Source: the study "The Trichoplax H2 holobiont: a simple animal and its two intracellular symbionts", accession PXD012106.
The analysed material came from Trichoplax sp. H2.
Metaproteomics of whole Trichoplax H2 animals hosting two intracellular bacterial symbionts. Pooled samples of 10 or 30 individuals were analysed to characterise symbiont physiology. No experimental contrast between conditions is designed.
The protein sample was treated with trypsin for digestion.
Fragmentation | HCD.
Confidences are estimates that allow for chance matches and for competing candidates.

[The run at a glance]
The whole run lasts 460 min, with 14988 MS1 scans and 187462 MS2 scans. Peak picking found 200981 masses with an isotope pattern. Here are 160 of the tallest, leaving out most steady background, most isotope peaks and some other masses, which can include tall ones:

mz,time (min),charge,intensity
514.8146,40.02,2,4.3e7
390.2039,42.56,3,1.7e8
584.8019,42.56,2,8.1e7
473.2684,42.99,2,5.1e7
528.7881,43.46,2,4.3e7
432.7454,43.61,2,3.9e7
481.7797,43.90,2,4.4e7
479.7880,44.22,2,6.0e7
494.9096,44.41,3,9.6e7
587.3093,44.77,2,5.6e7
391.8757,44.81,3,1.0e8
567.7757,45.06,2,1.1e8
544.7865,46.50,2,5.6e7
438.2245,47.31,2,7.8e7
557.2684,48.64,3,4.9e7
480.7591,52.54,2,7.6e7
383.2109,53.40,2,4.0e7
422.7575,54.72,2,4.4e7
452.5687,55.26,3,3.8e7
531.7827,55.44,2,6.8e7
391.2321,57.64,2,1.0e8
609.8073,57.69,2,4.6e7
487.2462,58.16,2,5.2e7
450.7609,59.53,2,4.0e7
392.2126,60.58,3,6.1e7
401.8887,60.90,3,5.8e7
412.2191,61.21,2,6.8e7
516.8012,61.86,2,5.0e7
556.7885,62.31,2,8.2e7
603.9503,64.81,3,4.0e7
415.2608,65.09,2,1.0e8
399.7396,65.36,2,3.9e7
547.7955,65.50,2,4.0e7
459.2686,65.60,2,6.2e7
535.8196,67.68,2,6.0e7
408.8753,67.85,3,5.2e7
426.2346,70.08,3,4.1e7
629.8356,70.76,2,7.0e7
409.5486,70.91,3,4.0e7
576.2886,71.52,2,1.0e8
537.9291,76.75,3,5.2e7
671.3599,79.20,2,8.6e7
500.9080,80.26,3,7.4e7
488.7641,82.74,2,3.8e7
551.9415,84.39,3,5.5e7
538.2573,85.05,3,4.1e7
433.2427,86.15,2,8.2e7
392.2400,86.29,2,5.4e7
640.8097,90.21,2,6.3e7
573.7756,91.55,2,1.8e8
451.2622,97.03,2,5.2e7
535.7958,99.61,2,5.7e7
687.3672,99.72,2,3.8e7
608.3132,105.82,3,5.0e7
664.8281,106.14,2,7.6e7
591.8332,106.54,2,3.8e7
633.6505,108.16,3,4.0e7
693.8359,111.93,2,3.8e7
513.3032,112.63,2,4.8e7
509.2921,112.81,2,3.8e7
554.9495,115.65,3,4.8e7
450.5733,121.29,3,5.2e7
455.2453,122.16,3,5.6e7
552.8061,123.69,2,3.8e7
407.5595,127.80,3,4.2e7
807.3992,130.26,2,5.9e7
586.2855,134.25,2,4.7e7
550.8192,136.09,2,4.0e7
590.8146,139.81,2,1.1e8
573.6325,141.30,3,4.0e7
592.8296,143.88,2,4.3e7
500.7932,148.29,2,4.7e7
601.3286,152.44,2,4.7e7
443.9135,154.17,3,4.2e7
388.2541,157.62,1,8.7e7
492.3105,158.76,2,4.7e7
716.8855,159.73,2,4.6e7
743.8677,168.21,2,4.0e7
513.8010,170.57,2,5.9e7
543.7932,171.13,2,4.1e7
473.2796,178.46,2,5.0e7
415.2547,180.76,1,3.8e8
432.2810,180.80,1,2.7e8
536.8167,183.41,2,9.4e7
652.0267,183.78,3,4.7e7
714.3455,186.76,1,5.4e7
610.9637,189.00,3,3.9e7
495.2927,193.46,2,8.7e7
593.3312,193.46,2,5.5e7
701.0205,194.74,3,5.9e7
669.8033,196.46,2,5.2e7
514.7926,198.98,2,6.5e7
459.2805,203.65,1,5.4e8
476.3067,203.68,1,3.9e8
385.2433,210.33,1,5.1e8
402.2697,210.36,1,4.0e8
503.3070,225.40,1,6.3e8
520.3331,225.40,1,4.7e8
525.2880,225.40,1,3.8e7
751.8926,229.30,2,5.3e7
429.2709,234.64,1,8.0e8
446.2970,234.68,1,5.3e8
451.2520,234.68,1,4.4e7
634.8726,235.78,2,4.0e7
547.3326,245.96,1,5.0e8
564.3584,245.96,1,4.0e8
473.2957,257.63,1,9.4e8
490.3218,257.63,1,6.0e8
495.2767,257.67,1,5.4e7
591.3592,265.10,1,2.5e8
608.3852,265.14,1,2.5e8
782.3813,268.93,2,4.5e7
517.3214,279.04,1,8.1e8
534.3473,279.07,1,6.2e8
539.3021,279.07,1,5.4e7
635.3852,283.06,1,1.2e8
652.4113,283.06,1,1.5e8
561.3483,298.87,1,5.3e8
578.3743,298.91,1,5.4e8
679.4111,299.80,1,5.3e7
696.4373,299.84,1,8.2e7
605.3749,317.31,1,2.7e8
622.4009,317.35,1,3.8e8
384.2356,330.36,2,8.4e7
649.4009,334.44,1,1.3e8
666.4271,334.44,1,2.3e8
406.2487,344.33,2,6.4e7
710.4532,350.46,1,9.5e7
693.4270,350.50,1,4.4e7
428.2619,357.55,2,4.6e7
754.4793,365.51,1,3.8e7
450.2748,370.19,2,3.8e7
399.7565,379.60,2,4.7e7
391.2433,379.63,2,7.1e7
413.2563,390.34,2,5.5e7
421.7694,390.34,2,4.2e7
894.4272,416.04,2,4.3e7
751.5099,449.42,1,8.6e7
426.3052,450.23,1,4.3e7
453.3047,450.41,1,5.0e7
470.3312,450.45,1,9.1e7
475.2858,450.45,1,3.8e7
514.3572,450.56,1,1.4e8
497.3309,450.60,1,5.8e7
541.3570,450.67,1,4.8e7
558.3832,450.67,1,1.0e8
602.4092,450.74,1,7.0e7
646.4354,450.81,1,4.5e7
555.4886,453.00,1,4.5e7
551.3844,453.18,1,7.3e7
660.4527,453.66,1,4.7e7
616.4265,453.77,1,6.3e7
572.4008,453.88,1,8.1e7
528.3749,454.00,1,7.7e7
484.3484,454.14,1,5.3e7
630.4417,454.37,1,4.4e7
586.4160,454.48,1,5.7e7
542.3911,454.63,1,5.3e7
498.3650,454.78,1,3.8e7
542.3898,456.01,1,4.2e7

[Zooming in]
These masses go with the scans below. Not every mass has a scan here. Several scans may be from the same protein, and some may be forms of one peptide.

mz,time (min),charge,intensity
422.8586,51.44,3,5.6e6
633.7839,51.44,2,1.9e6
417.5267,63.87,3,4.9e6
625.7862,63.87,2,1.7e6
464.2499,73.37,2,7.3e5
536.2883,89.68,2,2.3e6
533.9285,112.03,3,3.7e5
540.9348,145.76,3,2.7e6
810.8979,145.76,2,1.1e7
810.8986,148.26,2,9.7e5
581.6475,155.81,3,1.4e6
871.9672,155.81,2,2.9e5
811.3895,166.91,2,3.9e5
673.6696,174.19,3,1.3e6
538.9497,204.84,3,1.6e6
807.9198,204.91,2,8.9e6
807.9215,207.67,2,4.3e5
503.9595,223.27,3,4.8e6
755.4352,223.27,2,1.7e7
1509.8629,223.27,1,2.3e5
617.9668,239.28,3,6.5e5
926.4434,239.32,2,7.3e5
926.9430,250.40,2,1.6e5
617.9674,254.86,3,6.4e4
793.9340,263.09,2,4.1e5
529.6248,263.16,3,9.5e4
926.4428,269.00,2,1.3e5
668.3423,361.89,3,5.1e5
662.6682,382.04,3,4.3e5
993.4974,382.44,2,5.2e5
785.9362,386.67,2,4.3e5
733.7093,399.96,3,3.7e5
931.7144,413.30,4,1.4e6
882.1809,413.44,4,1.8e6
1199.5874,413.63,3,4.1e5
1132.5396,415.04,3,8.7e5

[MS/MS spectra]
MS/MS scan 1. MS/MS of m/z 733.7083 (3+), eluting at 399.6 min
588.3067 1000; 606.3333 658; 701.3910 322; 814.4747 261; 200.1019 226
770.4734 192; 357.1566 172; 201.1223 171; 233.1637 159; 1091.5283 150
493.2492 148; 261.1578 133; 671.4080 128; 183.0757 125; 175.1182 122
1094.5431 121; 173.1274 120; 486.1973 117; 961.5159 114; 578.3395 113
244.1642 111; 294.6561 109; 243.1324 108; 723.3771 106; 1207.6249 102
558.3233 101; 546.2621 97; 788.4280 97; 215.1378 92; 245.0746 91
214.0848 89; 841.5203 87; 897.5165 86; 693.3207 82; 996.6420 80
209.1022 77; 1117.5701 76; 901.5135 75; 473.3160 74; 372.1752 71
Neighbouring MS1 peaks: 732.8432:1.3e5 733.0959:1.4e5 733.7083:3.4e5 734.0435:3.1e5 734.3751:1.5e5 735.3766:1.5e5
Rank 1: HAGNLLPMQEFM(ox)ILPTGASR
Confidence in the match: 90%
From: Enolase (TRIADDRAFT_37880, B3RZY5, Trichoplax adhaerens)
Annotated peaks: 175.1182 y1; 209.1022 b2; 294.6561 y6(2+); 357.1566 internal PMQ; 486.1973 internal PMQE; 493.2492 b5; 546.2621 b10(2+); 578.3395 a6; 588.3067 y6; 606.3333 b6; 693.3207 b12(2+); 701.3910 y7; 814.4747 y8; 897.5165 y9-CH4SO; 961.5159 y9; 1091.5283 b10

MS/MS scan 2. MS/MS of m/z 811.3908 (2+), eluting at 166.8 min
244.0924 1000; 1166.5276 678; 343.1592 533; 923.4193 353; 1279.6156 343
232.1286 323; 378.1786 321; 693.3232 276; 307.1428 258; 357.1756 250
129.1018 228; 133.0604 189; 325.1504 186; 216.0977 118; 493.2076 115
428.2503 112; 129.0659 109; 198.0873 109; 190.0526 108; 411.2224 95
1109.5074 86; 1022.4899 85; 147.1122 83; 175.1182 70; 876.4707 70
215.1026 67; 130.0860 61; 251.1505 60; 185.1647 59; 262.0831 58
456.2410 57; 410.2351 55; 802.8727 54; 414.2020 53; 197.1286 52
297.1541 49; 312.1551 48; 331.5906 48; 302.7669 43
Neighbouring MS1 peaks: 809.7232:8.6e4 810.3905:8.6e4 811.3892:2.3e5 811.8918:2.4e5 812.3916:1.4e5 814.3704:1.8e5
Rank 1: VN(deam)QIGSVTESIDAC(cam)K
Confidence in the match: 98%
From: Enolase (TRIADDRAFT_37880, B3RZY5, Trichoplax adhaerens)
Annotated peaks: 129.1018 y1-H2O; 130.0860 y1-NH3; 147.1122 y1; 215.1026 b2; 216.0977 internal N(deam)Q-CO; 244.0924 internal N(deam)Q; 307.1428 y2; 325.1504 b3-H2O; 343.1592 b3; 357.1756 internal N(deam)QI; 378.1786 y3; 428.2503 a4; 456.2410 b4; 493.2076 y4; 693.3232 y6; 802.8727 precursor-NH3(2+); 923.4193 y8; 1022.4899 y9; 1109.5074 y10; 1166.5276 y11; 1279.6156 y12

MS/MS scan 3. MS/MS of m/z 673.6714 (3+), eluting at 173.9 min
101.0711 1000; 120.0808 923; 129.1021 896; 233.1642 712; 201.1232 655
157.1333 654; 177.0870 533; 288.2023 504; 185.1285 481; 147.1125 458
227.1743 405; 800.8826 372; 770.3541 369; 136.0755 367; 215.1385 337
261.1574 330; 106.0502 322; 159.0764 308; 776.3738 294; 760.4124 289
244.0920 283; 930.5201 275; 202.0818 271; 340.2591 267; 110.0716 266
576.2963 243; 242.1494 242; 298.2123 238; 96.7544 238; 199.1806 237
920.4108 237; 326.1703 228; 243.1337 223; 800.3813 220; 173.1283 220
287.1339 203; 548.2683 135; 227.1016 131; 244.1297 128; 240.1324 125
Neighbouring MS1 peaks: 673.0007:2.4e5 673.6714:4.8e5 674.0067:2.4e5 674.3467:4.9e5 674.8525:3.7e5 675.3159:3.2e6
Rank 1: QKELDQLM(ox)LQLDGTENK
Confidence in the match: 90%
From: Enolase (TRIADDRAFT_37880, B3RZY5, Trichoplax adhaerens)
Annotated peaks: 101.0711 a1; 120.0808 b2-H2O(2+); 129.1021 y1-H2O; 147.1125 y1; 240.1324 b2-NH3; 244.1297 y2-NH3; 261.1574 y2; 548.2683 y5; 776.3738 y7

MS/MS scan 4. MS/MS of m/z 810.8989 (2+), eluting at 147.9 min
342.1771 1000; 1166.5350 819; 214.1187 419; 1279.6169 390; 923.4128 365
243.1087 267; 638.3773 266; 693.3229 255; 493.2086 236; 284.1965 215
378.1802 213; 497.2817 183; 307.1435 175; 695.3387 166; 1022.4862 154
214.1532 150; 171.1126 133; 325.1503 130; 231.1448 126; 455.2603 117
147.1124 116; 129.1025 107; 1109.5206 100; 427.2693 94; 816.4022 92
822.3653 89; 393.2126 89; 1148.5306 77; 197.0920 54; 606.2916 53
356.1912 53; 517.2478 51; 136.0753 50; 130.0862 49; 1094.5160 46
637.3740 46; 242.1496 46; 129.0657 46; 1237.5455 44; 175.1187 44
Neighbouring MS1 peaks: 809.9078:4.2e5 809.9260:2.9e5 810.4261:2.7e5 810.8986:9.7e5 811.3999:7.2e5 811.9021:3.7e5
Relative to scan 2, the neutral mass is about 0.98 Da lighter. The peaks in common include scan 2's y3, y4, y6, y8, y9, y10, y11 and y12. Shifted by that mass: that scan's b2 to 214.1187, b3 to 342.1771, b4 to 455.2603.
Rank 1: VNQIGSVTESIDAC(cam)K
Confidence in the match: 99%
From: Enolase (TRIADDRAFT_37880, B3RZY5, Trichoplax adhaerens)
Annotated peaks: 129.1025 y1-H2O; 130.0862 y1-NH3; 147.1124 y1; 171.1126 internal IG; 197.0920 b2-NH3; 214.1187 b2; 214.1532 internal QI-CO; 242.1496 internal QI; 243.1087 internal NQ; 307.1435 y2; 325.1503 b3-NH3; 342.1771 b3; 356.1912 internal NQI; 378.1802 y3; 427.2693 a4; 455.2603 b4; 493.2086 y4; 606.2916 y5; 693.3229 y6; 695.3387 y13-H2O(2+); 822.3653 y7; 923.4128 y8; 1022.4862 y9; 1109.5206 y10; 1148.5306 y11-H2O; 1166.5350 y11; 1279.6169 y12

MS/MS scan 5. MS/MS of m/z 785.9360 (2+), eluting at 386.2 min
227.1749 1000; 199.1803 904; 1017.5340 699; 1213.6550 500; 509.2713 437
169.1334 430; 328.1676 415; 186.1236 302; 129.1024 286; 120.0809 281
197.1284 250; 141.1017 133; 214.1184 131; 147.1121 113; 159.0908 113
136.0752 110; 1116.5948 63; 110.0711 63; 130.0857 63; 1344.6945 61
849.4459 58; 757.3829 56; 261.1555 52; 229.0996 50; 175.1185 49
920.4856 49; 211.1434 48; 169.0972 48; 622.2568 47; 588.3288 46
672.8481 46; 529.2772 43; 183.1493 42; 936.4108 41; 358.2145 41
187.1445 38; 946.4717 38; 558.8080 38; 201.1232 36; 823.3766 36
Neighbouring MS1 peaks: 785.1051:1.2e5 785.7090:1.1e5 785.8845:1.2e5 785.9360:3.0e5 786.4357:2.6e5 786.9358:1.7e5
Rank 1: IIMPVPAFNVIN(deam)GGK
Confidence in the match: 90%
From: Enolase (TRIADDRAFT_37880, B3RZY5, Trichoplax adhaerens)
Annotated peaks: 120.0809 imm(F); 129.1024 y1-H2O; 130.0857 y1-NH3; 141.1017 internal PA-CO; 147.1121 y1; 169.0972 internal PA; 169.1334 internal PV-CO; 186.1236 y2-H2O; 197.1284 internal PV; 199.1803 a2; 214.1184 internal NV; 227.1749 b2; 229.0996 internal MP; 261.1555 y3; 328.1676 internal MPV; 358.2145 b3; 509.2713 y10(2+); 529.2772 internal PAFNV; 558.8080 y11(2+); 588.3288 y6; 672.8481 y13(2+); 849.4459 y8; 920.4856 y9; 1017.5340 y10; 1116.5948 y11; 1213.6550 y12; 1344.6945 y13

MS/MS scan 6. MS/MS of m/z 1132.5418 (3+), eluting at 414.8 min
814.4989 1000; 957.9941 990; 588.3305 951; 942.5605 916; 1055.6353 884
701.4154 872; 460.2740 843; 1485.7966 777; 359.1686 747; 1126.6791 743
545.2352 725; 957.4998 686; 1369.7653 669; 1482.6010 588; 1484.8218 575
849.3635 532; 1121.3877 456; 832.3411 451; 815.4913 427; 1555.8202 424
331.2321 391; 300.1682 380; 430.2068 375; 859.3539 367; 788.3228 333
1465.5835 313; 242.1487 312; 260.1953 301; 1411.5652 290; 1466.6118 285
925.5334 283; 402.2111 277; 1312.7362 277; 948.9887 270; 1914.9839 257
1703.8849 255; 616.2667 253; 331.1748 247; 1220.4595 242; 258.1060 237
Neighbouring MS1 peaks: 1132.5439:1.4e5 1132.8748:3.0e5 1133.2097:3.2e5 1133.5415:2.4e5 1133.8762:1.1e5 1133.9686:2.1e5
Rank 1: YGQDATNVGDEGGFAPNFADGGEALQLLQEAIK
Confidence in the match: 99%
From: Enolase (TRIADDRAFT_37880, B3RZY5, Trichoplax adhaerens)
Annotated peaks: 242.1487 internal LQ; 258.1060 internal QE; 260.1953 y2; 331.2321 y3; 359.1686 internal PNF; 430.2068 internal FAPN; 460.2740 y4; 545.2352 internal PNFAD; 588.3305 y5; 701.4154 y6; 814.4989 y7; 832.3411 b8-NH3; 849.3635 b8; 925.5334 y8-NH3; 942.5605 y8; 948.9887 y18-NH3(2+); 957.4998 y18(2+); 957.9941 y18(2+) M+1; 1055.6353 y9; 1126.6791 y10; 1312.7362 y12; 1369.7653 y13; 1411.5652 b14; 1465.5835 b15-NH3; 1482.6010 b15; 1555.8202 y15

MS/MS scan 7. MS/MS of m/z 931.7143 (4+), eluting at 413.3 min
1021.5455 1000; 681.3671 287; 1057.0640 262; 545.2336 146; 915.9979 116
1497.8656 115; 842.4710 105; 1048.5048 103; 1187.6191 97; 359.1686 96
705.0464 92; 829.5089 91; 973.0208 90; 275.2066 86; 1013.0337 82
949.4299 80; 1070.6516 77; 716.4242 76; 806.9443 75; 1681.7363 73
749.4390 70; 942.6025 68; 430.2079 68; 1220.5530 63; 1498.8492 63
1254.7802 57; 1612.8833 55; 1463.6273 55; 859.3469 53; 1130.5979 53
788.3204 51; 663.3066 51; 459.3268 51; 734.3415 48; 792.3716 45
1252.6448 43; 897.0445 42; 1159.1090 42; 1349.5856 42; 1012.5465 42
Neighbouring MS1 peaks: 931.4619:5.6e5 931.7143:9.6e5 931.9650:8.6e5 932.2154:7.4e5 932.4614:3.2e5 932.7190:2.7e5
Rank 1: AKYGQDATNVGDEGGFAPNFADGGEALQLLQEAIKK isolated at M+1
Confidence in the match: 99%
From: Enolase (TRIADDRAFT_37880, B3RZY5, Trichoplax adhaerens)
Annotated peaks: 275.2066 y2; 359.1686 internal PNF; 430.2079 internal FAPN; 459.3268 y4; 545.2336 internal PNFAD; 663.3066 b6; 681.3671 y19(3+); 705.0464 y20(3+); 716.4242 y6; 734.3415 b7; 749.4390 y14(2+); 806.9443 y15(2+); 829.5089 y7; 842.4710 y16(2+); 915.9979 y17(2+); 942.6025 y8; 949.4299 b9; 973.0208 y18(2+); 1012.5465 y19-H2O(2+); 1013.0337 y19-NH3(2+); 1021.5455 y19(2+); 1048.5048 b10; 1057.0640 y20(2+); 1070.6516 y9; 1130.5979 y21(2+); 1159.1090 y22(2+); 1187.6191 y23(2+); 1220.5530 b12; 1254.7802 y11; 1349.5856 b13; 1463.6273 b15; 1497.8656 y14; 1612.8833 y15; 1681.7363 b17

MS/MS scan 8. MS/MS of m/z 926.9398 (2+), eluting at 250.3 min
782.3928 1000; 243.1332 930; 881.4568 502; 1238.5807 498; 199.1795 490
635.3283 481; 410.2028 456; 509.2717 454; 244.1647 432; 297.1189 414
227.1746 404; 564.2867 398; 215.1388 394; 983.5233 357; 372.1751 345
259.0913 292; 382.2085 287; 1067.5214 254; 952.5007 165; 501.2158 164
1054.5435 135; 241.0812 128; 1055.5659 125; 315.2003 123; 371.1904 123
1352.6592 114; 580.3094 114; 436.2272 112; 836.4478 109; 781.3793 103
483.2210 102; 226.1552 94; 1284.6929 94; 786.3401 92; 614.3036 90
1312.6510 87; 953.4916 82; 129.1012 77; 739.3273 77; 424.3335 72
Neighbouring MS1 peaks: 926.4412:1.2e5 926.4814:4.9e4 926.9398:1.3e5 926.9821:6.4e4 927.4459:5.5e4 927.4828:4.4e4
Rank 1: IEEELGDN(deam)AVFAGANFR
Confidence in the match: 40%
From: Enolase (TRIADDRAFT_37880, B3RZY5, Trichoplax adhaerens), if the peptide is right
Annotated peaks: 215.1388 a2; 241.0812 internal EE-H2O; 243.1332 b2; 259.0913 internal EE; 372.1751 b3; 436.2272 y3; 501.2158 b4; 564.2867 y5; 614.3036 b5; 635.3283 y6; 782.3928 y7; 786.3401 b7; 881.4568 y8; 952.5007 y9; 1067.5214 y10; 1352.6592 y13

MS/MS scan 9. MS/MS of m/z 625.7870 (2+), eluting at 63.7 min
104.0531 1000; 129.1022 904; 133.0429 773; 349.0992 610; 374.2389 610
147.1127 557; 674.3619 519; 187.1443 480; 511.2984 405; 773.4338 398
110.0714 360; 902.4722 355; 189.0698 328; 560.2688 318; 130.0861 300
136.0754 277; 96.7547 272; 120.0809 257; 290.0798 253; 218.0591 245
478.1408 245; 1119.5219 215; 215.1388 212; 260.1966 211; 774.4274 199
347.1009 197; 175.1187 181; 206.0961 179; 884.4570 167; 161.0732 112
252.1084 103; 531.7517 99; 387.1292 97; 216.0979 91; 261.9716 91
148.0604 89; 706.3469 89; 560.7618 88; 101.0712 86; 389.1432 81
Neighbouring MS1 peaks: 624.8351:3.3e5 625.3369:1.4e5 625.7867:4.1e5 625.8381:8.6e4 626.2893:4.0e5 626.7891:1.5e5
Rank 1: MGC(cam)EVYHNLK
Confidence in the match: 99%
From: Enolase (TRIADDRAFT_37880, B3RZY5, Trichoplax adhaerens)
Annotated peaks: 104.0531 imm(M); 110.0714 imm(H); 129.1022 y1-H2O; 130.0861 y1-NH3; 133.0429 imm(C(cam)); 136.0754 imm(Y); 147.1127 y1; 161.0732 a2; 189.0698 b2; 218.0591 internal GC(cam); 252.1084 internal HN; 260.1966 y2; 290.0798 internal C(cam)E; 347.1009 internal GC(cam)E; 349.0992 b3; 374.2389 y3; 478.1408 b4; 511.2984 y4; 531.7517 y8(2+); 560.2688 y9(2+); 674.3619 y5; 773.4338 y6; 884.4570 y7-H2O; 902.4722 y7; 1119.5219 y9

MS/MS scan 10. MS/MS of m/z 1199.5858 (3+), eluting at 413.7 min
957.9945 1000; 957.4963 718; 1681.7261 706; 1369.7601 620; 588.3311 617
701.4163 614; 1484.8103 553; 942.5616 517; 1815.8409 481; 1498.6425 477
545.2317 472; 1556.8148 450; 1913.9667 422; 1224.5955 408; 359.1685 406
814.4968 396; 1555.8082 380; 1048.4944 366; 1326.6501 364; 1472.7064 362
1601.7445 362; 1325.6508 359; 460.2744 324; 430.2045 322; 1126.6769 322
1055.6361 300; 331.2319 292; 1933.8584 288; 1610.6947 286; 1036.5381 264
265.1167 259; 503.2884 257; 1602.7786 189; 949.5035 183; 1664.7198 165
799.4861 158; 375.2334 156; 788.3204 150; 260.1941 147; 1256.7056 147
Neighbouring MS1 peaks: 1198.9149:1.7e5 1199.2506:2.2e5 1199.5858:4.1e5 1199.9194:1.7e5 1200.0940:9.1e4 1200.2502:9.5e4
Rank 1: AKYGQDATNVGDEGGFAPNFADGGEALQLLQEAIK isolated at M+2
Confidence in the match: 90%
From: Enolase (TRIADDRAFT_37880, B3RZY5, Trichoplax adhaerens)
Annotated peaks: 260.1941 y2; 331.2319 y3; 359.1685 internal PNF; 430.2045 internal FAPN; 460.2744 y4; 545.2317 internal PNFAD; 588.3311 y5; 701.4163 y6; 814.4968 y7; 942.5616 y8; 957.4963 y18(2+); 957.9945 y18(2+) M+1; 1048.4944 b10; 1055.6361 y9; 1126.6769 y10; 1369.7601 y13; 1555.8082 y15; 1556.8148 y15 M+1; 1610.6947 b16; 1664.7198 b17-NH3; 1681.7261 b17; 1913.9667 y18

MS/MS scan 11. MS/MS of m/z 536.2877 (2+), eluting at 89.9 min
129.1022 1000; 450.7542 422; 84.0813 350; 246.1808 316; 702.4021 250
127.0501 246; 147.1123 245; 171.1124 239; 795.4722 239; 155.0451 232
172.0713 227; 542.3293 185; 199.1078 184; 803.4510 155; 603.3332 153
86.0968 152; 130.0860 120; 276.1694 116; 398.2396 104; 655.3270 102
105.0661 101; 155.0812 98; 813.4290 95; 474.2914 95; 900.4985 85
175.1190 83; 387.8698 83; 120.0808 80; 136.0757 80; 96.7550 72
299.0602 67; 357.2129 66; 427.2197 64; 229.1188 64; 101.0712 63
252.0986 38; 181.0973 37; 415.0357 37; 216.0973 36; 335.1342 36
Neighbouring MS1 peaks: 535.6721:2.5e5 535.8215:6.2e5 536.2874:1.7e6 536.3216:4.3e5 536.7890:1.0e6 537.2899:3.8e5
Rank 1: GNPTVEVEVK
Confidence in the match: 99%
From: Enolase (TRIADDRAFT_37880, B3RZY5, Trichoplax adhaerens)
Annotated peaks: 84.0813 imm(K-NH3); 129.1022 y1-H2O; 130.0860 y1-NH3; 147.1123 y1; 155.0451 b2-NH3; 172.0713 b2; 246.1808 y2; 252.0986 b3-NH3; 357.2129 y3-H2O; 427.2197 internal PTVE; 450.7542 y8(2+); 474.2914 y4; 603.3332 y5; 655.3270 internal PTVEVE; 702.4021 y6; 803.4510 y7; 900.4985 y8

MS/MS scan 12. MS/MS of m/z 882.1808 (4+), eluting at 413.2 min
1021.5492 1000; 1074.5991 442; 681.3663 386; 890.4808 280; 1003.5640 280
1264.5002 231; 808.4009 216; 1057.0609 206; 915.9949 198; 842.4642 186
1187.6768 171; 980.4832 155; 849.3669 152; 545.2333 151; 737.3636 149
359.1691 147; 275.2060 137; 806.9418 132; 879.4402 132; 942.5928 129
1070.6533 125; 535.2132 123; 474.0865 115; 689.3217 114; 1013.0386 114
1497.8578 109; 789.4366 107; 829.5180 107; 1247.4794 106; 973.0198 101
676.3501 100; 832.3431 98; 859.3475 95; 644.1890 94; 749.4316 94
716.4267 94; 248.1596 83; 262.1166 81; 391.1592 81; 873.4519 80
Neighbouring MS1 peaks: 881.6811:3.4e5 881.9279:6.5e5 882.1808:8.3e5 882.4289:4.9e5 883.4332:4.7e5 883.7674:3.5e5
Rank 1: YGQDATNVGDEGGFAPNFADGGEALQLLQEAIKK isolated at M+2
Confidence in the match: 90%
From: Enolase (TRIADDRAFT_37880, B3RZY5, Trichoplax adhaerens)
Annotated peaks: 262.1166 internal NF; 275.2060 y2; 359.1691 internal PNF; 391.1592 internal EGGF; 535.2132 b5; 545.2333 internal PNFAD; 681.3663 y19(3+); 716.4267 y6; 749.4316 y14(2+); 806.9418 y15(2+); 829.5180 y7; 832.3431 b8-NH3; 842.4642 y16(2+); 849.3669 b8; 915.9949 y17(2+); 942.5928 y8; 973.0198 y18(2+); 1013.0386 y19-NH3(2+); 1021.5492 y19(2+); 1057.0609 y20(2+); 1070.6533 y9; 1247.4794 b13-NH3; 1264.5002 b13; 1497.8578 y14

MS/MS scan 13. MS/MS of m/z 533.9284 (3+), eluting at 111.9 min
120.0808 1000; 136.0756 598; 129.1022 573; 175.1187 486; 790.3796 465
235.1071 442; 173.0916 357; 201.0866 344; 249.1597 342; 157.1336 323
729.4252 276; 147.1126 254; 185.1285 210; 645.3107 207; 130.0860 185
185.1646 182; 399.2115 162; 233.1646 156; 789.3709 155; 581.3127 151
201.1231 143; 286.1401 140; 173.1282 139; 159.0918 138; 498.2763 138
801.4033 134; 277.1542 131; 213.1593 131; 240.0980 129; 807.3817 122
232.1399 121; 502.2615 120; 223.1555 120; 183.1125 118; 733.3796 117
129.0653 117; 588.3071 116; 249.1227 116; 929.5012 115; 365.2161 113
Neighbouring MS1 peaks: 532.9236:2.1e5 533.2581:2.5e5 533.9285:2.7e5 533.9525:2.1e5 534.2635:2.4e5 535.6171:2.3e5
Rank 1: LAQQN(deam)GWGVM(ox)VSHR
Confidence in the match: 70%
From: Enolase (TRIADDRAFT_37880, B3RZY5, Trichoplax adhaerens), if the peptide is right
Annotated peaks: 157.1336 a2; 159.0918 imm(W); 175.1187 y1; 185.1285 b2; 399.2115 y3; 498.2763 y4; 581.3127 y5-CH4SO; 645.3107 y5; 801.4033 y7

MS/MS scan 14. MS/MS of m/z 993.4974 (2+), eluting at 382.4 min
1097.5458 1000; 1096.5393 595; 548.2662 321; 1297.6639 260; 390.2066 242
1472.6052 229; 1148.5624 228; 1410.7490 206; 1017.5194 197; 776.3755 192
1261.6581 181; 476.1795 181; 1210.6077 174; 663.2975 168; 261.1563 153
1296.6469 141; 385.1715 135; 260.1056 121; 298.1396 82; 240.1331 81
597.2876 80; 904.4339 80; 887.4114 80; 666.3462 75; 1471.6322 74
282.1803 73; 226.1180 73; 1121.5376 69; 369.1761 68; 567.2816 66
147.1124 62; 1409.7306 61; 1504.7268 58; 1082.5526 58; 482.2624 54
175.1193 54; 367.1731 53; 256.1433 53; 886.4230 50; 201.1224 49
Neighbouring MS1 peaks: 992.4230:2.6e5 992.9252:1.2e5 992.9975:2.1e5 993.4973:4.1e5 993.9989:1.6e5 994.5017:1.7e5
Relative to scan 3, this peptide measures about 33.01 Da lighter. Shared peaks include scan 3's y1, y2, y5 and y7.
Rank 1: (pyro)-QKELDQLMLQLDGTENK
Confidence in the match: 99%
From: Enolase (TRIADDRAFT_37880, B3RZY5, Trichoplax adhaerens)
Annotated peaks: 147.1124 y1; 240.1331 b2; 261.1563 y2; 369.1761 b3; 482.2624 b4; 548.2662 y5; 597.2876 b5; 663.2975 y6; 776.3755 y7; 886.4230 y8-H2O; 887.4114 y8-NH3; 904.4339 y8; 1017.5194 y9; 1082.5526 b9; 1148.5624 y10; 1210.6077 b10; 1504.7268 y13

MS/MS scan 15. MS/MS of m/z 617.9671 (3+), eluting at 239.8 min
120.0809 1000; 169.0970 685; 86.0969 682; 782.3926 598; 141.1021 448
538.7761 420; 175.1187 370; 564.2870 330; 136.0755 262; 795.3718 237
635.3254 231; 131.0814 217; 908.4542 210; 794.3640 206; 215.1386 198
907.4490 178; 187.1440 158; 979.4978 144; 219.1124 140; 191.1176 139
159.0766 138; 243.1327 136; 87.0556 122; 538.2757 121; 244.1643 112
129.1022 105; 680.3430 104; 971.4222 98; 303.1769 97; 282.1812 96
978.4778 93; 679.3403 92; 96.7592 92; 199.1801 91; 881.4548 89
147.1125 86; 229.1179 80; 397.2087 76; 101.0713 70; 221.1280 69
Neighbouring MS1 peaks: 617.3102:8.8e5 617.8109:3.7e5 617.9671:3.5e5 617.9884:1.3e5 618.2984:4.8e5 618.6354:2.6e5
Rank 1: IEEELGDNAVFAGANFR
Confidence in the match: 90%
From: Enolase (TRIADDRAFT_37880, B3RZY5, Trichoplax adhaerens)
Annotated peaks: 86.0969 imm(L/I); 87.0556 imm(N); 120.0809 imm(F); 175.1187 y1; 191.1176 internal FA-CO; 215.1386 a2; 219.1124 internal FA; 243.1327 b2; 564.2870 y5; 635.3254 y6; 782.3926 y7; 881.4548 y8; 971.4222 b9

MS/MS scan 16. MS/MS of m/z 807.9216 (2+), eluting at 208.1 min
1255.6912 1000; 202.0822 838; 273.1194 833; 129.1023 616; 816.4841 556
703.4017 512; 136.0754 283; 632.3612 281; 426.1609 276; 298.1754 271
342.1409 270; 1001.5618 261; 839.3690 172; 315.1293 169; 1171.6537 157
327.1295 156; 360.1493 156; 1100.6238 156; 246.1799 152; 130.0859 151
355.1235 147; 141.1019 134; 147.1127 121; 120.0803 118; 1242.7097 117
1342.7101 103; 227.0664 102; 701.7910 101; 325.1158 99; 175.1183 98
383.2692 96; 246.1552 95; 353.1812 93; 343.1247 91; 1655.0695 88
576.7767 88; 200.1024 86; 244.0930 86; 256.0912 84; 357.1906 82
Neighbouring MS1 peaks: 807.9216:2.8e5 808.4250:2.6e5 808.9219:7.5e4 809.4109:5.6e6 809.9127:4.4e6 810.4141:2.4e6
Rank 1: SNASPDNLLAGSELVK
Confidence in the match: 99%
From: Enolase (TRIADDRAFT_37880, B3RZY5, Trichoplax adhaerens)
Annotated peaks: 129.1023 y1-H2O; 130.0859 y1-NH3; 147.1127 y1; 202.0822 b2; 246.1799 y2; 256.0912 b3-NH3; 273.1194 b3; 327.1295 internal PDN; 342.1409 b4-H2O; 343.1247 b4-NH3; 360.1493 b4; 632.3612 y6; 703.4017 y7; 816.4841 y8; 1255.6912 y12; 1342.7101 y13

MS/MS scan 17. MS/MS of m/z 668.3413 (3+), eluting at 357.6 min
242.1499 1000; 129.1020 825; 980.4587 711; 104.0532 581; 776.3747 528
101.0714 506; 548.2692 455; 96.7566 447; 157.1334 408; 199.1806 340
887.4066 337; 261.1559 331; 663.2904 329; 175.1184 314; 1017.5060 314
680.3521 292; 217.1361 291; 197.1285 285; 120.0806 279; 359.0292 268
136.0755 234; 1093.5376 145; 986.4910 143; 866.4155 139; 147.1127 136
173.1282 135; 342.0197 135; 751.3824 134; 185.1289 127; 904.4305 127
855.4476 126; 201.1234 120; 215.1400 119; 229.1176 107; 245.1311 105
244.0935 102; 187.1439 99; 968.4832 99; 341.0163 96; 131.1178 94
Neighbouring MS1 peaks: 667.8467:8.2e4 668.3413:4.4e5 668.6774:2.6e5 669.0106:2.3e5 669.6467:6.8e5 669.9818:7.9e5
Relative to scan 3, this peptide measures about 15.99 Da lighter. Recurring here: scan 3's y1, y2, y5 and y7.
Rank 1: QKELDQLMLQLDGTENK
Confidence in the match: 99%
From: Enolase (TRIADDRAFT_37880, B3RZY5, Trichoplax adhaerens)
Annotated peaks: 101.0714 a1; 104.0532 imm(M); 120.0806 b2-H2O(2+); 129.1020 y1-H2O; 147.1127 y1; 261.1559 y2; 548.2692 y5; 663.2904 y6; 776.3747 y7; 855.4476 b7; 887.4066 y8-NH3; 904.4305 y8; 968.4832 b8-H2O; 986.4910 b8; 1017.5060 y9

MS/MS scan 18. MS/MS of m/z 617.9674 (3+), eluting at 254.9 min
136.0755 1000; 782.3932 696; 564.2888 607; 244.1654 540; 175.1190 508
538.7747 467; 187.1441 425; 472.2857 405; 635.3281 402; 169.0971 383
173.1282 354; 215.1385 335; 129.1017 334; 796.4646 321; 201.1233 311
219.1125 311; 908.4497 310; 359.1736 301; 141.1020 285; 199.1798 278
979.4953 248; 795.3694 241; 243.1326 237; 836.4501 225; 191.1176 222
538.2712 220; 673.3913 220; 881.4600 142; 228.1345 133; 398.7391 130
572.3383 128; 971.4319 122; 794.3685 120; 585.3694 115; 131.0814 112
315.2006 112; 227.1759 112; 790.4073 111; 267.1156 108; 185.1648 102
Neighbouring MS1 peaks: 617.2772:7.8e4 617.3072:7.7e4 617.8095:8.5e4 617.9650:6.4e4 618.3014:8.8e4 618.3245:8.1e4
Same precursor as scan 15, but 15 min later. Shared peaks include scan 15's b2, b9, y1, y5, y6, y7 and y8.
Rank 1: IEEELGDNAVFAGANFR
Confidence in the match: 90%
From: Enolase (TRIADDRAFT_37880, B3RZY5, Trichoplax adhaerens)
Annotated peaks: 175.1190 y1; 215.1385 a2; 243.1326 b2; 564.2888 y5; 635.3281 y6; 782.3932 y7; 881.4600 y8; 971.4319 b9

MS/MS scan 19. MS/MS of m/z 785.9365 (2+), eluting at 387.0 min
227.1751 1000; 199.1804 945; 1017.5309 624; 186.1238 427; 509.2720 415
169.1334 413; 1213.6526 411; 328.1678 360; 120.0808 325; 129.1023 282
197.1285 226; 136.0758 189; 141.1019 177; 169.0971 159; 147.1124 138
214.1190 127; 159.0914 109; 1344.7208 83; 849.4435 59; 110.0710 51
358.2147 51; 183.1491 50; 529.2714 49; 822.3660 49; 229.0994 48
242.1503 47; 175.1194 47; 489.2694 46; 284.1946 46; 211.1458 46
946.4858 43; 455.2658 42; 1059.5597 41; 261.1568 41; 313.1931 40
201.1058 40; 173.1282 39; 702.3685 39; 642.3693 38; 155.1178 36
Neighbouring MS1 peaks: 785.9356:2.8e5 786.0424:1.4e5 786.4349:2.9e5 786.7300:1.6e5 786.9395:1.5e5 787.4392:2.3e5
The same precursor as scan 5. Shared peaks include scan 5's b2, b3, y1, y3, y8, y10, y10(2+) and y12.
Rank 1: IIMPVPAFNVIN(deam)GGK
Confidence in the match: 95%
From: Enolase (TRIADDRAFT_37880, B3RZY5, Trichoplax adhaerens)
Annotated peaks: 120.0808 imm(F); 129.1023 y1-H2O; 141.1019 internal PA-CO; 147.1124 y1; 169.0971 internal PA; 169.1334 internal PV-CO; 186.1238 y2-H2O; 197.1285 internal PV; 199.1804 a2; 201.1058 internal MP-CO; 214.1190 internal NV; 227.1751 b2; 229.0994 internal MP; 261.1568 y3; 328.1678 internal MPV; 358.2147 b3; 455.2658 b4; 489.2694 y5; 509.2720 y10(2+); 529.2714 internal PAFNV; 702.3685 y7; 849.4435 y8; 1017.5309 y10; 1213.6526 y12

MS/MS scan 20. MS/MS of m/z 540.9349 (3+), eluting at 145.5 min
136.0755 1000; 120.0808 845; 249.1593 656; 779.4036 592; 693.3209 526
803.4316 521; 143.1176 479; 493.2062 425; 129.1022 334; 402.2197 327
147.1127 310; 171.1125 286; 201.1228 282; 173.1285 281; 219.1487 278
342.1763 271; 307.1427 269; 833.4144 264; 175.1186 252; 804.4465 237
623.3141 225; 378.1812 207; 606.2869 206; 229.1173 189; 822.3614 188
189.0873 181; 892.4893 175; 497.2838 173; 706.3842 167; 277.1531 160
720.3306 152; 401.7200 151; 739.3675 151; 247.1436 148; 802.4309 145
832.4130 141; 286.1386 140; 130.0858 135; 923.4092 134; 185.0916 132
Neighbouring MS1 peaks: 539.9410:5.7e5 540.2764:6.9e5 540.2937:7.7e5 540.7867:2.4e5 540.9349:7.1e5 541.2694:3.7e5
Same neutral mass as scan 4, at another charge, but 2 min earlier. Shared peaks include scan 4's y1, y2, y3, y4, y5, y6, y7 and y8.
Rank 1: VNQIGSVTESIDAC(cam)K
Confidence in the match: 99%
From: Enolase (TRIADDRAFT_37880, B3RZY5, Trichoplax adhaerens)
Annotated peaks: 129.1022 y1-H2O; 130.0858 y1-NH3; 147.1127 y1; 307.1427 y2; 342.1763 b3; 378.1812 y3; 493.2062 y4; 606.2869 y5; 693.3209 y6; 822.3614 y7; 923.4092 y8

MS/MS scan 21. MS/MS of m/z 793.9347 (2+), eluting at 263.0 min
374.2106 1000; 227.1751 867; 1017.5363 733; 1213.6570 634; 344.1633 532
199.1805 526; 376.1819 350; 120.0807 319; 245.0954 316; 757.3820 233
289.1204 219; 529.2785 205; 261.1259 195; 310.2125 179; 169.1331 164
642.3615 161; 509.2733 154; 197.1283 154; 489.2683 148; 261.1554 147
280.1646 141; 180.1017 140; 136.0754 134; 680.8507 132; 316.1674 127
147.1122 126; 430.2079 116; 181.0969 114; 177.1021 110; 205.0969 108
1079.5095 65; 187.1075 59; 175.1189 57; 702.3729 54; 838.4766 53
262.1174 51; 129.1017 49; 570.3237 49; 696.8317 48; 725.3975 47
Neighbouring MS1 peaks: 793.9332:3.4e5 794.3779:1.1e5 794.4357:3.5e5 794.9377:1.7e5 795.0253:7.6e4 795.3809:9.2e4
Compared with scan 19, the neutral mass is about 16.00 Da heavier. Shared peaks include scan 19's b2, y1, y3, y5, y7, y10, y10(2+) and y12. Shifted by that mass: that scan's b3 to 374.2106.
Rank 1: IIM(ox)PVPAFNVIN(deam)GGK
Confidence in the match: 99%
From: Enolase (TRIADDRAFT_37880, B3RZY5, Trichoplax adhaerens)
Annotated peaks: 120.0807 imm(F); 129.1017 y1-H2O; 147.1122 y1; 169.1331 internal PV-CO; 187.1075 y2-NH3; 197.1283 internal PV; 199.1805 a2; 227.1751 b2; 245.0954 internal M(ox)P; 261.1259 internal IM(ox); 261.1554 y3; 262.1174 internal FN; 310.2125 b3-CH4SO; 316.1674 internal PAF; 344.1633 internal M(ox)PV; 374.2106 b3; 376.1819 y4; 430.2079 internal PAFN; 489.2683 y5; 509.2733 y10(2+); 529.2785 internal PAFNV; 642.3615 internal PAFNVI; 680.8507 y13(2+); 702.3729 y7; 1017.5363 y10; 1213.6570 y12

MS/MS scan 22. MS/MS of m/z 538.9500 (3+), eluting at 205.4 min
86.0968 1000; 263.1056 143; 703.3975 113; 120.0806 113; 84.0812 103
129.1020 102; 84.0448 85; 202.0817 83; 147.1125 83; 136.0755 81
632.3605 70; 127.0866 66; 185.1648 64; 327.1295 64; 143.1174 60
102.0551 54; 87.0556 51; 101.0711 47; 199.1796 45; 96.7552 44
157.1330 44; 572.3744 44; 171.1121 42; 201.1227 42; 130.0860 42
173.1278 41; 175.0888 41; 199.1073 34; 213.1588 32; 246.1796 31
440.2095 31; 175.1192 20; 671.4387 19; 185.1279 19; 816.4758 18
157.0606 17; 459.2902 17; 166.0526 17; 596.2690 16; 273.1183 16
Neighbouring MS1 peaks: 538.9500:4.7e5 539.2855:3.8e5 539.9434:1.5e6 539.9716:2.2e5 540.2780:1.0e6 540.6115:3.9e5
The same neutral mass as scan 16, in a different charge state, but 3 min earlier. The peaks in common include that scan's b2, b3, y1, y2, y6, y7 and y8.
Rank 1: SNASPDNLLAGSELVK
Confidence in the match: 90%
From: Enolase (TRIADDRAFT_37880, B3RZY5, Trichoplax adhaerens)
Annotated peaks: 84.0448 imm(E-H2O); 84.0812 imm(K-NH3); 86.0968 imm(L/I); 87.0556 imm(N); 102.0551 imm(E); 129.1020 y1-H2O; 130.0860 y1-NH3; 147.1125 y1; 157.1330 internal LA-CO; 185.1279 internal LA; 185.1648 internal LV-CO; 202.0817 b2; 213.1588 internal LV; 246.1796 y2; 273.1183 b3; 327.1295 internal PDN; 440.2095 internal PDNL; 632.3605 y6; 703.3975 y7; 816.4758 y8

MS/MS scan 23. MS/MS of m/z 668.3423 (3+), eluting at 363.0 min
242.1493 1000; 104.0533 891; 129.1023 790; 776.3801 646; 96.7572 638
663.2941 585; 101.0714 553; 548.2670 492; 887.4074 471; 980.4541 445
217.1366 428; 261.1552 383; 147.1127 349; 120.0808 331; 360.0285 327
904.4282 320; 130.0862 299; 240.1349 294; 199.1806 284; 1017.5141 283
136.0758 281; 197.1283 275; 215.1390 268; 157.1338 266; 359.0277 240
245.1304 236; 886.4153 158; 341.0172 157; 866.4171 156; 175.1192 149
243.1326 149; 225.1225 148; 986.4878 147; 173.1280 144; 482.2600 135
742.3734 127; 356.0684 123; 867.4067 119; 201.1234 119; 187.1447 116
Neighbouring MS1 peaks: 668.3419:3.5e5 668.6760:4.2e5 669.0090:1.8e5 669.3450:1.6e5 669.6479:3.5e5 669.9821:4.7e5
Same precursor as scan 17, but 5 min later. Shared peaks include scan 17's b8, y1, y2, y5, y6, y7, y8 and y9.
Rank 1: QKELDQLMLQLDGTENK
Confidence in the match: 99%
From: Enolase (TRIADDRAFT_37880, B3RZY5, Trichoplax adhaerens)
Annotated peaks: 101.0714 a1; 104.0533 imm(M); 120.0808 b2-H2O(2+); 129.1023 y1-H2O; 130.0862 y1-NH3; 147.1127 y1; 215.1390 internal EL-CO; 217.1366 internal LM-CO; 225.1225 internal EL-H2O; 240.1349 b2-NH3; 242.1493 internal QL; 243.1326 internal EL; 245.1304 internal LM; 261.1552 y2; 482.2600 b4-NH3; 548.2670 y5; 663.2941 y6; 742.3734 b6; 776.3801 y7; 887.4074 y8-NH3; 904.4282 y8; 986.4878 b8; 1017.5141 y9

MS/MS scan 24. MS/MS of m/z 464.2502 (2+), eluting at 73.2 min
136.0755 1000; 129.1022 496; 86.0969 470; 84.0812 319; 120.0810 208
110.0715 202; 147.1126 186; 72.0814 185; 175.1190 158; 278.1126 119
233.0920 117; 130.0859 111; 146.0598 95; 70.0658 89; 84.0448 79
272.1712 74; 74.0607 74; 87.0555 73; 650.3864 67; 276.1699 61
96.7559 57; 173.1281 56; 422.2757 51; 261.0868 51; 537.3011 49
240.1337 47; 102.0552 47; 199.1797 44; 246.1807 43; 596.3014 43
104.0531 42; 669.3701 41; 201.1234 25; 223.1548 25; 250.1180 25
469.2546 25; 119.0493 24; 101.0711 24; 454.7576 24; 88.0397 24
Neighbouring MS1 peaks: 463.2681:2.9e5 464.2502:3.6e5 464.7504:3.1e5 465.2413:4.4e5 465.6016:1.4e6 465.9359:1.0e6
Rank 1: YNLDFKK
Confidence in the match: 95%
From: Enolase (TRIADDRAFT_37880, B3RZY5, Trichoplax adhaerens)
Annotated peaks: 84.0812 imm(K-NH3); 86.0969 imm(L/I); 87.0555 imm(N); 88.0397 imm(D); 120.0810 imm(F); 129.1022 y1-H2O; 130.0859 y1-NH3; 136.0755 imm(Y); 147.1126 y1; 250.1180 a2; 261.0868 b2-NH3; 276.1699 internal FK; 278.1126 b2; 422.2757 y3; 537.3011 y4; 650.3864 y5

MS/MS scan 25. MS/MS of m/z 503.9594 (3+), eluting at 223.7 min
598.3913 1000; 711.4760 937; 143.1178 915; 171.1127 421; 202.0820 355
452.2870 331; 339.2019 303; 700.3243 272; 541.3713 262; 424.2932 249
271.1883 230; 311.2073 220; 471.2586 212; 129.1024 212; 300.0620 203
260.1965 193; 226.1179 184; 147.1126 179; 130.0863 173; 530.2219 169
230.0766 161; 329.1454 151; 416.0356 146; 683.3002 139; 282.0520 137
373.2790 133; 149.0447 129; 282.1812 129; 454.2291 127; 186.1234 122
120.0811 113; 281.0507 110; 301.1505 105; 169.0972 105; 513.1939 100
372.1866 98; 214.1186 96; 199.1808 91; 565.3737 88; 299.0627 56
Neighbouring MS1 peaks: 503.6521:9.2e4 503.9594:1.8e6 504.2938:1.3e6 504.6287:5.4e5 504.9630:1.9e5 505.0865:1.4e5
Rank 1: AVSNVNDVIGPALIK
Confidence in the match: 99%
From: Enolase (TRIADDRAFT_37880, B3RZY5, Trichoplax adhaerens)
Annotated peaks: 129.1024 y1-H2O; 130.0863 y1-NH3; 143.1178 a2; 147.1126 y1; 169.0972 internal PA; 171.1127 b2; 186.1234 internal NV-CO; 202.0820 internal SN; 214.1186 internal NV; 226.1179 internal GPA; 230.0766 internal ND; 260.1965 y2; 271.1883 y5(2+); 282.1812 internal PAL; 301.1505 internal VSN; 329.1454 internal VND; 339.2019 internal IGPA; 372.1866 b4; 373.2790 y3; 454.2291 b5-NH3; 471.2586 b5; 541.3713 y5; 598.3913 y6; 683.3002 b7-NH3; 700.3243 b7; 711.4760 y7

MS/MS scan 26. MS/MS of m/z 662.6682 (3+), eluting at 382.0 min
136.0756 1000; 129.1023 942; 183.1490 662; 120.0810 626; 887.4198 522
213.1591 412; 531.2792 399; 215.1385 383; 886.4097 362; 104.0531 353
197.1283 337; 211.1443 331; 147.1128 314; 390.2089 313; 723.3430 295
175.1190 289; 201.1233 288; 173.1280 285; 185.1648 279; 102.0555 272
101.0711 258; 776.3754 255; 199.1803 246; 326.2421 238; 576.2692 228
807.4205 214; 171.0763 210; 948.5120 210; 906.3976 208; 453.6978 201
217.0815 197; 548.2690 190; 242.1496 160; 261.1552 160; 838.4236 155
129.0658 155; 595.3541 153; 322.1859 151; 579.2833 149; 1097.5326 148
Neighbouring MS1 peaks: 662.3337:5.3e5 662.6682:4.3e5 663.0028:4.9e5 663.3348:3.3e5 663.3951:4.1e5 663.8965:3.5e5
Same neutral mass as scan 14, at another charge and at about the same time. Recurring here: that scan's y1, y2, y5 and y7.
Rank 1: (pyro)-QKELDQLMLQLDGTENK
Confidence in the match: 90%
From: Enolase (TRIADDRAFT_37880, B3RZY5, Trichoplax adhaerens)
Annotated peaks: 101.0711 imm(Q); 102.0555 imm(E); 104.0531 imm(M); 129.1023 y1-H2O; 147.1128 y1; 261.1552 y2; 548.2690 y5; 579.2833 b5-H2O; 776.3754 y7; 838.4236 b7; 887.4198 y8-NH3
Probable second peptide in the scan: VTDC(cam)VISIPIYFADSQR/3 at m/z 662.00, with 175.1190 y1; 201.1233 b2; 390.2089 y3; 576.2692 y5; 723.3430 y6; 886.4097 y7

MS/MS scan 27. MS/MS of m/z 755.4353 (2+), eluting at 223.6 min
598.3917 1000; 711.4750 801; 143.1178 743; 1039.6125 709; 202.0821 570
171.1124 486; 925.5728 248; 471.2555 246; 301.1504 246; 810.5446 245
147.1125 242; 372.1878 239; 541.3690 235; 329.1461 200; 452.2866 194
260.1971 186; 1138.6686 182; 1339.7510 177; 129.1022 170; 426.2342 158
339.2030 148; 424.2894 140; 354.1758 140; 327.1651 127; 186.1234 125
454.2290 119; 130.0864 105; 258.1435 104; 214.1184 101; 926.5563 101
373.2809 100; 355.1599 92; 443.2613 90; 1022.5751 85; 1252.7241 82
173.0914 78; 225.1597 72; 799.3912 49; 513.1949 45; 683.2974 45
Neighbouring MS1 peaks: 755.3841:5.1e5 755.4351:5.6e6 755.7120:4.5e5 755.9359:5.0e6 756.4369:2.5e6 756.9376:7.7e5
Same neutral mass as scan 25, at another charge and at about the same time. Recurring here: scan 25's b4, b5, y1, y2, y3, y5, y6 and y7.
Rank 1: AVSNVNDVIGPALIK
Confidence in the match: 99%
From: Enolase (TRIADDRAFT_37880, B3RZY5, Trichoplax adhaerens)
Annotated peaks: 129.1022 y1-H2O; 130.0864 y1-NH3; 143.1178 a2; 147.1125 y1; 171.1124 b2; 186.1234 internal NV-CO; 202.0821 internal SN; 214.1184 internal NV; 258.1435 b3; 260.1971 y2; 301.1504 internal VSN; 329.1461 internal VND; 339.2030 internal IGPA; 354.1758 b4-H2O; 355.1599 b4-NH3; 372.1878 b4; 373.2809 y3; 443.2613 a5; 454.2290 b5-NH3; 471.2555 b5; 541.3690 y5; 598.3917 y6; 683.2974 b7-NH3; 711.4750 y7; 799.3912 b8; 810.5446 y8; 925.5728 y9; 1039.6125 y10; 1252.7241 y12; 1339.7510 y13

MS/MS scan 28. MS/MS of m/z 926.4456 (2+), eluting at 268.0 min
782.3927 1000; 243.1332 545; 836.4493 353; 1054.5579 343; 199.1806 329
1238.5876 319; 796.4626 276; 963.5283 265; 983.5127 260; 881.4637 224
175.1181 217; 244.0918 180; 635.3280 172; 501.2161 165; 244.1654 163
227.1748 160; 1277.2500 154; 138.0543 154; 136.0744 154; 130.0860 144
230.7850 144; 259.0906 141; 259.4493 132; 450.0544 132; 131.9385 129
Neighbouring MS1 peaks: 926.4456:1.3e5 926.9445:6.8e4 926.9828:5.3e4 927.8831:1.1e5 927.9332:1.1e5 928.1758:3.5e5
Same neutral mass as scan 15, in a different charge state, but 28 min later. Shared peaks include that scan's b2, y1, y6, y7 and y8.
Rank 1: IEEELGDNAVFAGANFR
Confidence in the match: 90%
From: Enolase (TRIADDRAFT_37880, B3RZY5, Trichoplax adhaerens)
Annotated peaks: 175.1181 y1; 243.1332 b2; 259.0906 internal EE; 501.2161 b4; 635.3280 y6; 782.3927 y7; 881.4637 y8; 1238.5876 y12

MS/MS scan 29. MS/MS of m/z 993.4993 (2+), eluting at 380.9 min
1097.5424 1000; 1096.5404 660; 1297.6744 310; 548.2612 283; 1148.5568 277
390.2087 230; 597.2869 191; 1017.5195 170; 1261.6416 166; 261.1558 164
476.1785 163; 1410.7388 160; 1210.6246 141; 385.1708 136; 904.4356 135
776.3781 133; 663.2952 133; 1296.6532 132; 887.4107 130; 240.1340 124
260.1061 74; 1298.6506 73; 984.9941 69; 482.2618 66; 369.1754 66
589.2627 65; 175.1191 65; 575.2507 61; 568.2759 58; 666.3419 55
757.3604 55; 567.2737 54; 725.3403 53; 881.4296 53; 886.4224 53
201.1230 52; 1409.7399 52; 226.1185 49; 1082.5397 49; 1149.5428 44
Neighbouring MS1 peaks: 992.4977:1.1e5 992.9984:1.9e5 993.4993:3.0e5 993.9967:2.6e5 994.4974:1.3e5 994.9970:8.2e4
The same neutral mass as scan 26, at another charge. The peaks in common include scan 26's y2, y5 and y7.
Rank 1: (pyro)-QKELDQLMLQLDGTENK
Confidence in the match: 99%
From: Enolase (TRIADDRAFT_37880, B3RZY5, Trichoplax adhaerens)
Annotated peaks: 240.1340 b2; 261.1558 y2; 369.1754 b3; 482.2618 b4; 548.2612 y5; 597.2869 b5; 663.2952 y6; 725.3403 b6; 776.3781 y7; 886.4224 y8-H2O; 887.4107 y8-NH3; 904.4356 y8; 984.9941 precursor-NH3(2+); 1017.5195 y9; 1082.5397 b9; 1148.5568 y10; 1210.6246 b10; 1261.6416 y11

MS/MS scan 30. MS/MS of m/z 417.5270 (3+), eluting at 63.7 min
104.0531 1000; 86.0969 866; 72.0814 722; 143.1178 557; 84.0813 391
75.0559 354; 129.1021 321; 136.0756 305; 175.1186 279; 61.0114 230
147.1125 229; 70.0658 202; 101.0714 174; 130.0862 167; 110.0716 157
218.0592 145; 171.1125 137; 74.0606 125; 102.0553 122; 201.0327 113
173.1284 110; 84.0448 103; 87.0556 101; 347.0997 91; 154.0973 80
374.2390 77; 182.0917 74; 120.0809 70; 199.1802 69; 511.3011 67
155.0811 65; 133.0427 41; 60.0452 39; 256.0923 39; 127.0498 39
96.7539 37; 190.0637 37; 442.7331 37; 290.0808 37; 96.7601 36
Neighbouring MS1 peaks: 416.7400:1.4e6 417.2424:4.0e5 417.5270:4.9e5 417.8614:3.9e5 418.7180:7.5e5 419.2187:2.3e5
The same neutral mass as scan 9, at another charge and at about the same time. Recurring here: scan 9's y1, y3 and y4.
Rank 1: MGC(cam)EVYHNLK
Confidence in the match: 85%
From: Enolase (TRIADDRAFT_37880, B3RZY5, Trichoplax adhaerens)
Annotated peaks: 72.0814 imm(V); 74.0606 y1(2+); 84.0448 imm(E-H2O); 84.0813 imm(K-NH3); 86.0969 imm(L/I); 87.0556 imm(N); 102.0553 imm(E); 104.0531 imm(M); 110.0716 imm(H); 129.1021 y1-H2O; 130.0862 y1-NH3; 133.0427 imm(C(cam)); 136.0756 imm(Y); 147.1125 y1; 190.0637 internal GC(cam)-CO; 218.0592 internal GC(cam); 290.0808 internal C(cam)E; 347.0997 internal GC(cam)E; 374.2390 y3; 442.7331 y7-H2O(2+); 511.3011 y4

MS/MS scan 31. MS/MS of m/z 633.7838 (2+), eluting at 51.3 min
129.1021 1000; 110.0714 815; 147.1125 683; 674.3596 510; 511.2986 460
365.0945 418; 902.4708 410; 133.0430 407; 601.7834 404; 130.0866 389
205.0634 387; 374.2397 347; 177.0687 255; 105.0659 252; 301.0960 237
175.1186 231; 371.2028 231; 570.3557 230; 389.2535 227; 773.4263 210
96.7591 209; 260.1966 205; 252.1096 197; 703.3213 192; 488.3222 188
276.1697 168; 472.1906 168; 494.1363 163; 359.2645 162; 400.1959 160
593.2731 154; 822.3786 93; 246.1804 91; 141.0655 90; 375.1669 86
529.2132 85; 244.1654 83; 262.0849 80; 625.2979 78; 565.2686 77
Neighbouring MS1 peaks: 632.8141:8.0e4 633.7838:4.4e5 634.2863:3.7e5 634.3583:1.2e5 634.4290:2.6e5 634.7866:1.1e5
Relative to scan 9, this peptide measures about 15.99 Da heavier. Shared peaks include scan 9's y1, y2, y3, y4, y5, y6 and y7. Moved by the same mass: scan 9's b2 to 205.0634, b3 to 365.0945, b4 to 494.1363.
Rank 1: M(ox)GC(cam)EVYHNLK
Confidence in the match: 99%
From: Enolase (TRIADDRAFT_37880, B3RZY5, Trichoplax adhaerens)
Annotated peaks: 110.0714 imm(H); 129.1021 y1-H2O; 130.0866 y1-NH3; 133.0430 imm(C(cam)); 141.0655 b2-CH4SO; 147.1125 y1; 177.0687 a2; 205.0634 b2; 252.1096 internal HN; 260.1966 y2; 301.0960 b3-CH4SO; 365.0945 b3; 374.2397 y3; 400.1959 internal VYH; 494.1363 b4; 511.2986 y4; 601.7834 precursor-CH4SO(2+); 674.3596 y5; 773.4263 y6; 902.4708 y7

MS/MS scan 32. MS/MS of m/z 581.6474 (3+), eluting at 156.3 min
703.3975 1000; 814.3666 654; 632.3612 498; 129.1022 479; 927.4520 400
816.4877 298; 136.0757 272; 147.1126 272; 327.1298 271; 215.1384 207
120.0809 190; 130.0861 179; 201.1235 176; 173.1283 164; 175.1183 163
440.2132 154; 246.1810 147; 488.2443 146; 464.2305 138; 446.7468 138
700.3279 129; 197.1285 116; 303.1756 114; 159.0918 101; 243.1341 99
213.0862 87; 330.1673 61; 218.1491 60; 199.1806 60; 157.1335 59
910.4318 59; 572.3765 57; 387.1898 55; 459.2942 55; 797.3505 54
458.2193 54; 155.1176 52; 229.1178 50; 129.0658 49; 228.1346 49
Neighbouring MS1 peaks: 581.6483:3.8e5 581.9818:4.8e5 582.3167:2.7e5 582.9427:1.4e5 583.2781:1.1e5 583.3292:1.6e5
Compared with scan 16, this peptide measures about 128.09 Da heavier. Recurring here: scan 16's y1, y2, y6, y7 and y8. Shifted by that mass: scan 16's b4 to 488.2443 (b5 here).
Rank 1: KSNASPDNLLAGSELVK
Confidence in the match: 99%
From: Enolase (TRIADDRAFT_37880, B3RZY5, Trichoplax adhaerens)
Annotated peaks: 129.0658 internal AG; 129.1022 y1-H2O; 130.0861 y1-NH3; 147.1126 y1; 213.0862 internal PD; 215.1384 internal EL-CO; 228.1346 internal NL; 243.1341 internal EL; 246.1810 y2; 327.1298 internal PDN; 330.1673 internal SEL; 387.1898 internal GSEL; 440.2132 internal PDNL; 464.2305 b9(2+); 488.2443 b5; 632.3612 y6; 700.3279 b7; 703.3975 y7; 814.3666 b8; 816.4877 y8; 910.4318 b9-NH3; 927.4520 b9

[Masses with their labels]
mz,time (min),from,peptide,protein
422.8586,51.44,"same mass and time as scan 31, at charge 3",M(ox)GC(cam)EVYHNLK,Enolase (B3RZY5)
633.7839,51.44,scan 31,M(ox)GC(cam)EVYHNLK,Enolase (B3RZY5)
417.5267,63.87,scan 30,MGC(cam)EVYHNLK,Enolase (B3RZY5)
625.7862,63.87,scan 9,MGC(cam)EVYHNLK,Enolase (B3RZY5)
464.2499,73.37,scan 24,YNLDFKK,Enolase (B3RZY5)
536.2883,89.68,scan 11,GNPTVEVEVK,Enolase (B3RZY5)
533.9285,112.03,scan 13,LAQQN(deam)GWGVM(ox)VSHR (uncertain),"Enolase (B3RZY5), if the peptide is right"
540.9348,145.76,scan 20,VNQIGSVTESIDAC(cam)K,Enolase (B3RZY5)
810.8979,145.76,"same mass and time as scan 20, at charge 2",VNQIGSVTESIDAC(cam)K,Enolase (B3RZY5)
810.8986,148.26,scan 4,VNQIGSVTESIDAC(cam)K,Enolase (B3RZY5)
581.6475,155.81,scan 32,KSNASPDNLLAGSELVK,Enolase (B3RZY5)
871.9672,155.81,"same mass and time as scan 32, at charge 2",KSNASPDNLLAGSELVK,Enolase (B3RZY5)
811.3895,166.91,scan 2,VN(deam)QIGSVTESIDAC(cam)K,Enolase (B3RZY5)
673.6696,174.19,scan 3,QKELDQLM(ox)LQLDGTENK,Enolase (B3RZY5)
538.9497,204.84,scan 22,SNASPDNLLAGSELVK,Enolase (B3RZY5)
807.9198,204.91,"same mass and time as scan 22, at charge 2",SNASPDNLLAGSELVK,Enolase (B3RZY5)
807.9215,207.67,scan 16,SNASPDNLLAGSELVK,Enolase (B3RZY5)
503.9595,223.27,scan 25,AVSNVNDVIGPALIK,Enolase (B3RZY5)
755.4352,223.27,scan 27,AVSNVNDVIGPALIK,Enolase (B3RZY5)
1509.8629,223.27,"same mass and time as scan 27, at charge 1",AVSNVNDVIGPALIK,Enolase (B3RZY5)
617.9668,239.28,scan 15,IEEELGDNAVFAGANFR,Enolase (B3RZY5)
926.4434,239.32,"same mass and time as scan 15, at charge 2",IEEELGDNAVFAGANFR,Enolase (B3RZY5)
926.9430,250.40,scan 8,IEEELGDN(deam)AVFAGANFR (only a guess),"Enolase (B3RZY5), if the peptide is right"
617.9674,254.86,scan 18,IEEELGDNAVFAGANFR,Enolase (B3RZY5)
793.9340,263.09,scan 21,IIM(ox)PVPAFNVIN(deam)GGK,Enolase (B3RZY5)
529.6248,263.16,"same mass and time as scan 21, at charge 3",IIM(ox)PVPAFNVIN(deam)GGK,Enolase (B3RZY5)
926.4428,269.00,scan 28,IEEELGDNAVFAGANFR,Enolase (B3RZY5)
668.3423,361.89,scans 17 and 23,QKELDQLMLQLDGTENK,Enolase (B3RZY5)
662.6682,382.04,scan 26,(pyro)-QKELDQLMLQLDGTENK,Enolase (B3RZY5)
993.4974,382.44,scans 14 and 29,(pyro)-QKELDQLMLQLDGTENK,Enolase (B3RZY5)
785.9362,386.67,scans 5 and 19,IIMPVPAFNVIN(deam)GGK,Enolase (B3RZY5)
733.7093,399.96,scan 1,HAGNLLPMQEFM(ox)ILPTGASR,Enolase (B3RZY5)
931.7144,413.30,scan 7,AKYGQDATNVGDEGGFAPNFADGGEALQLLQEAIKK isolated at M+1,Enolase (B3RZY5)
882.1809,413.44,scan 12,YGQDATNVGDEGGFAPNFADGGEALQLLQEAIKK isolated at M+2,Enolase (B3RZY5)
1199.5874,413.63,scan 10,AKYGQDATNVGDEGGFAPNFADGGEALQLLQEAIK isolated at M+2,Enolase (B3RZY5)
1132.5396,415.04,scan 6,YGQDATNVGDEGGFAPNFADGGEALQLLQEAIK,Enolase (B3RZY5)

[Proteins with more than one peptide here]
- Scans 1, 2, 3, 4, 5, 6, 7, 9, 10, 11, 12, 14, 15, 16, 17, 18, 19, 20, 21, 22, 23, 24, 25, 26, 27, 28, 29, 30, 31 and 32: 15 peptides of Enolase (TRIADDRAFT_37880, B3RZY5, Trichoplax adhaerens). These scans cover residues 20-29, 69-83, 91-107, 147-181, 188-197, 202-237, 261-283, 349-363 and 418-434 of its 436 residues. Scans 8 and 13 may belong here too.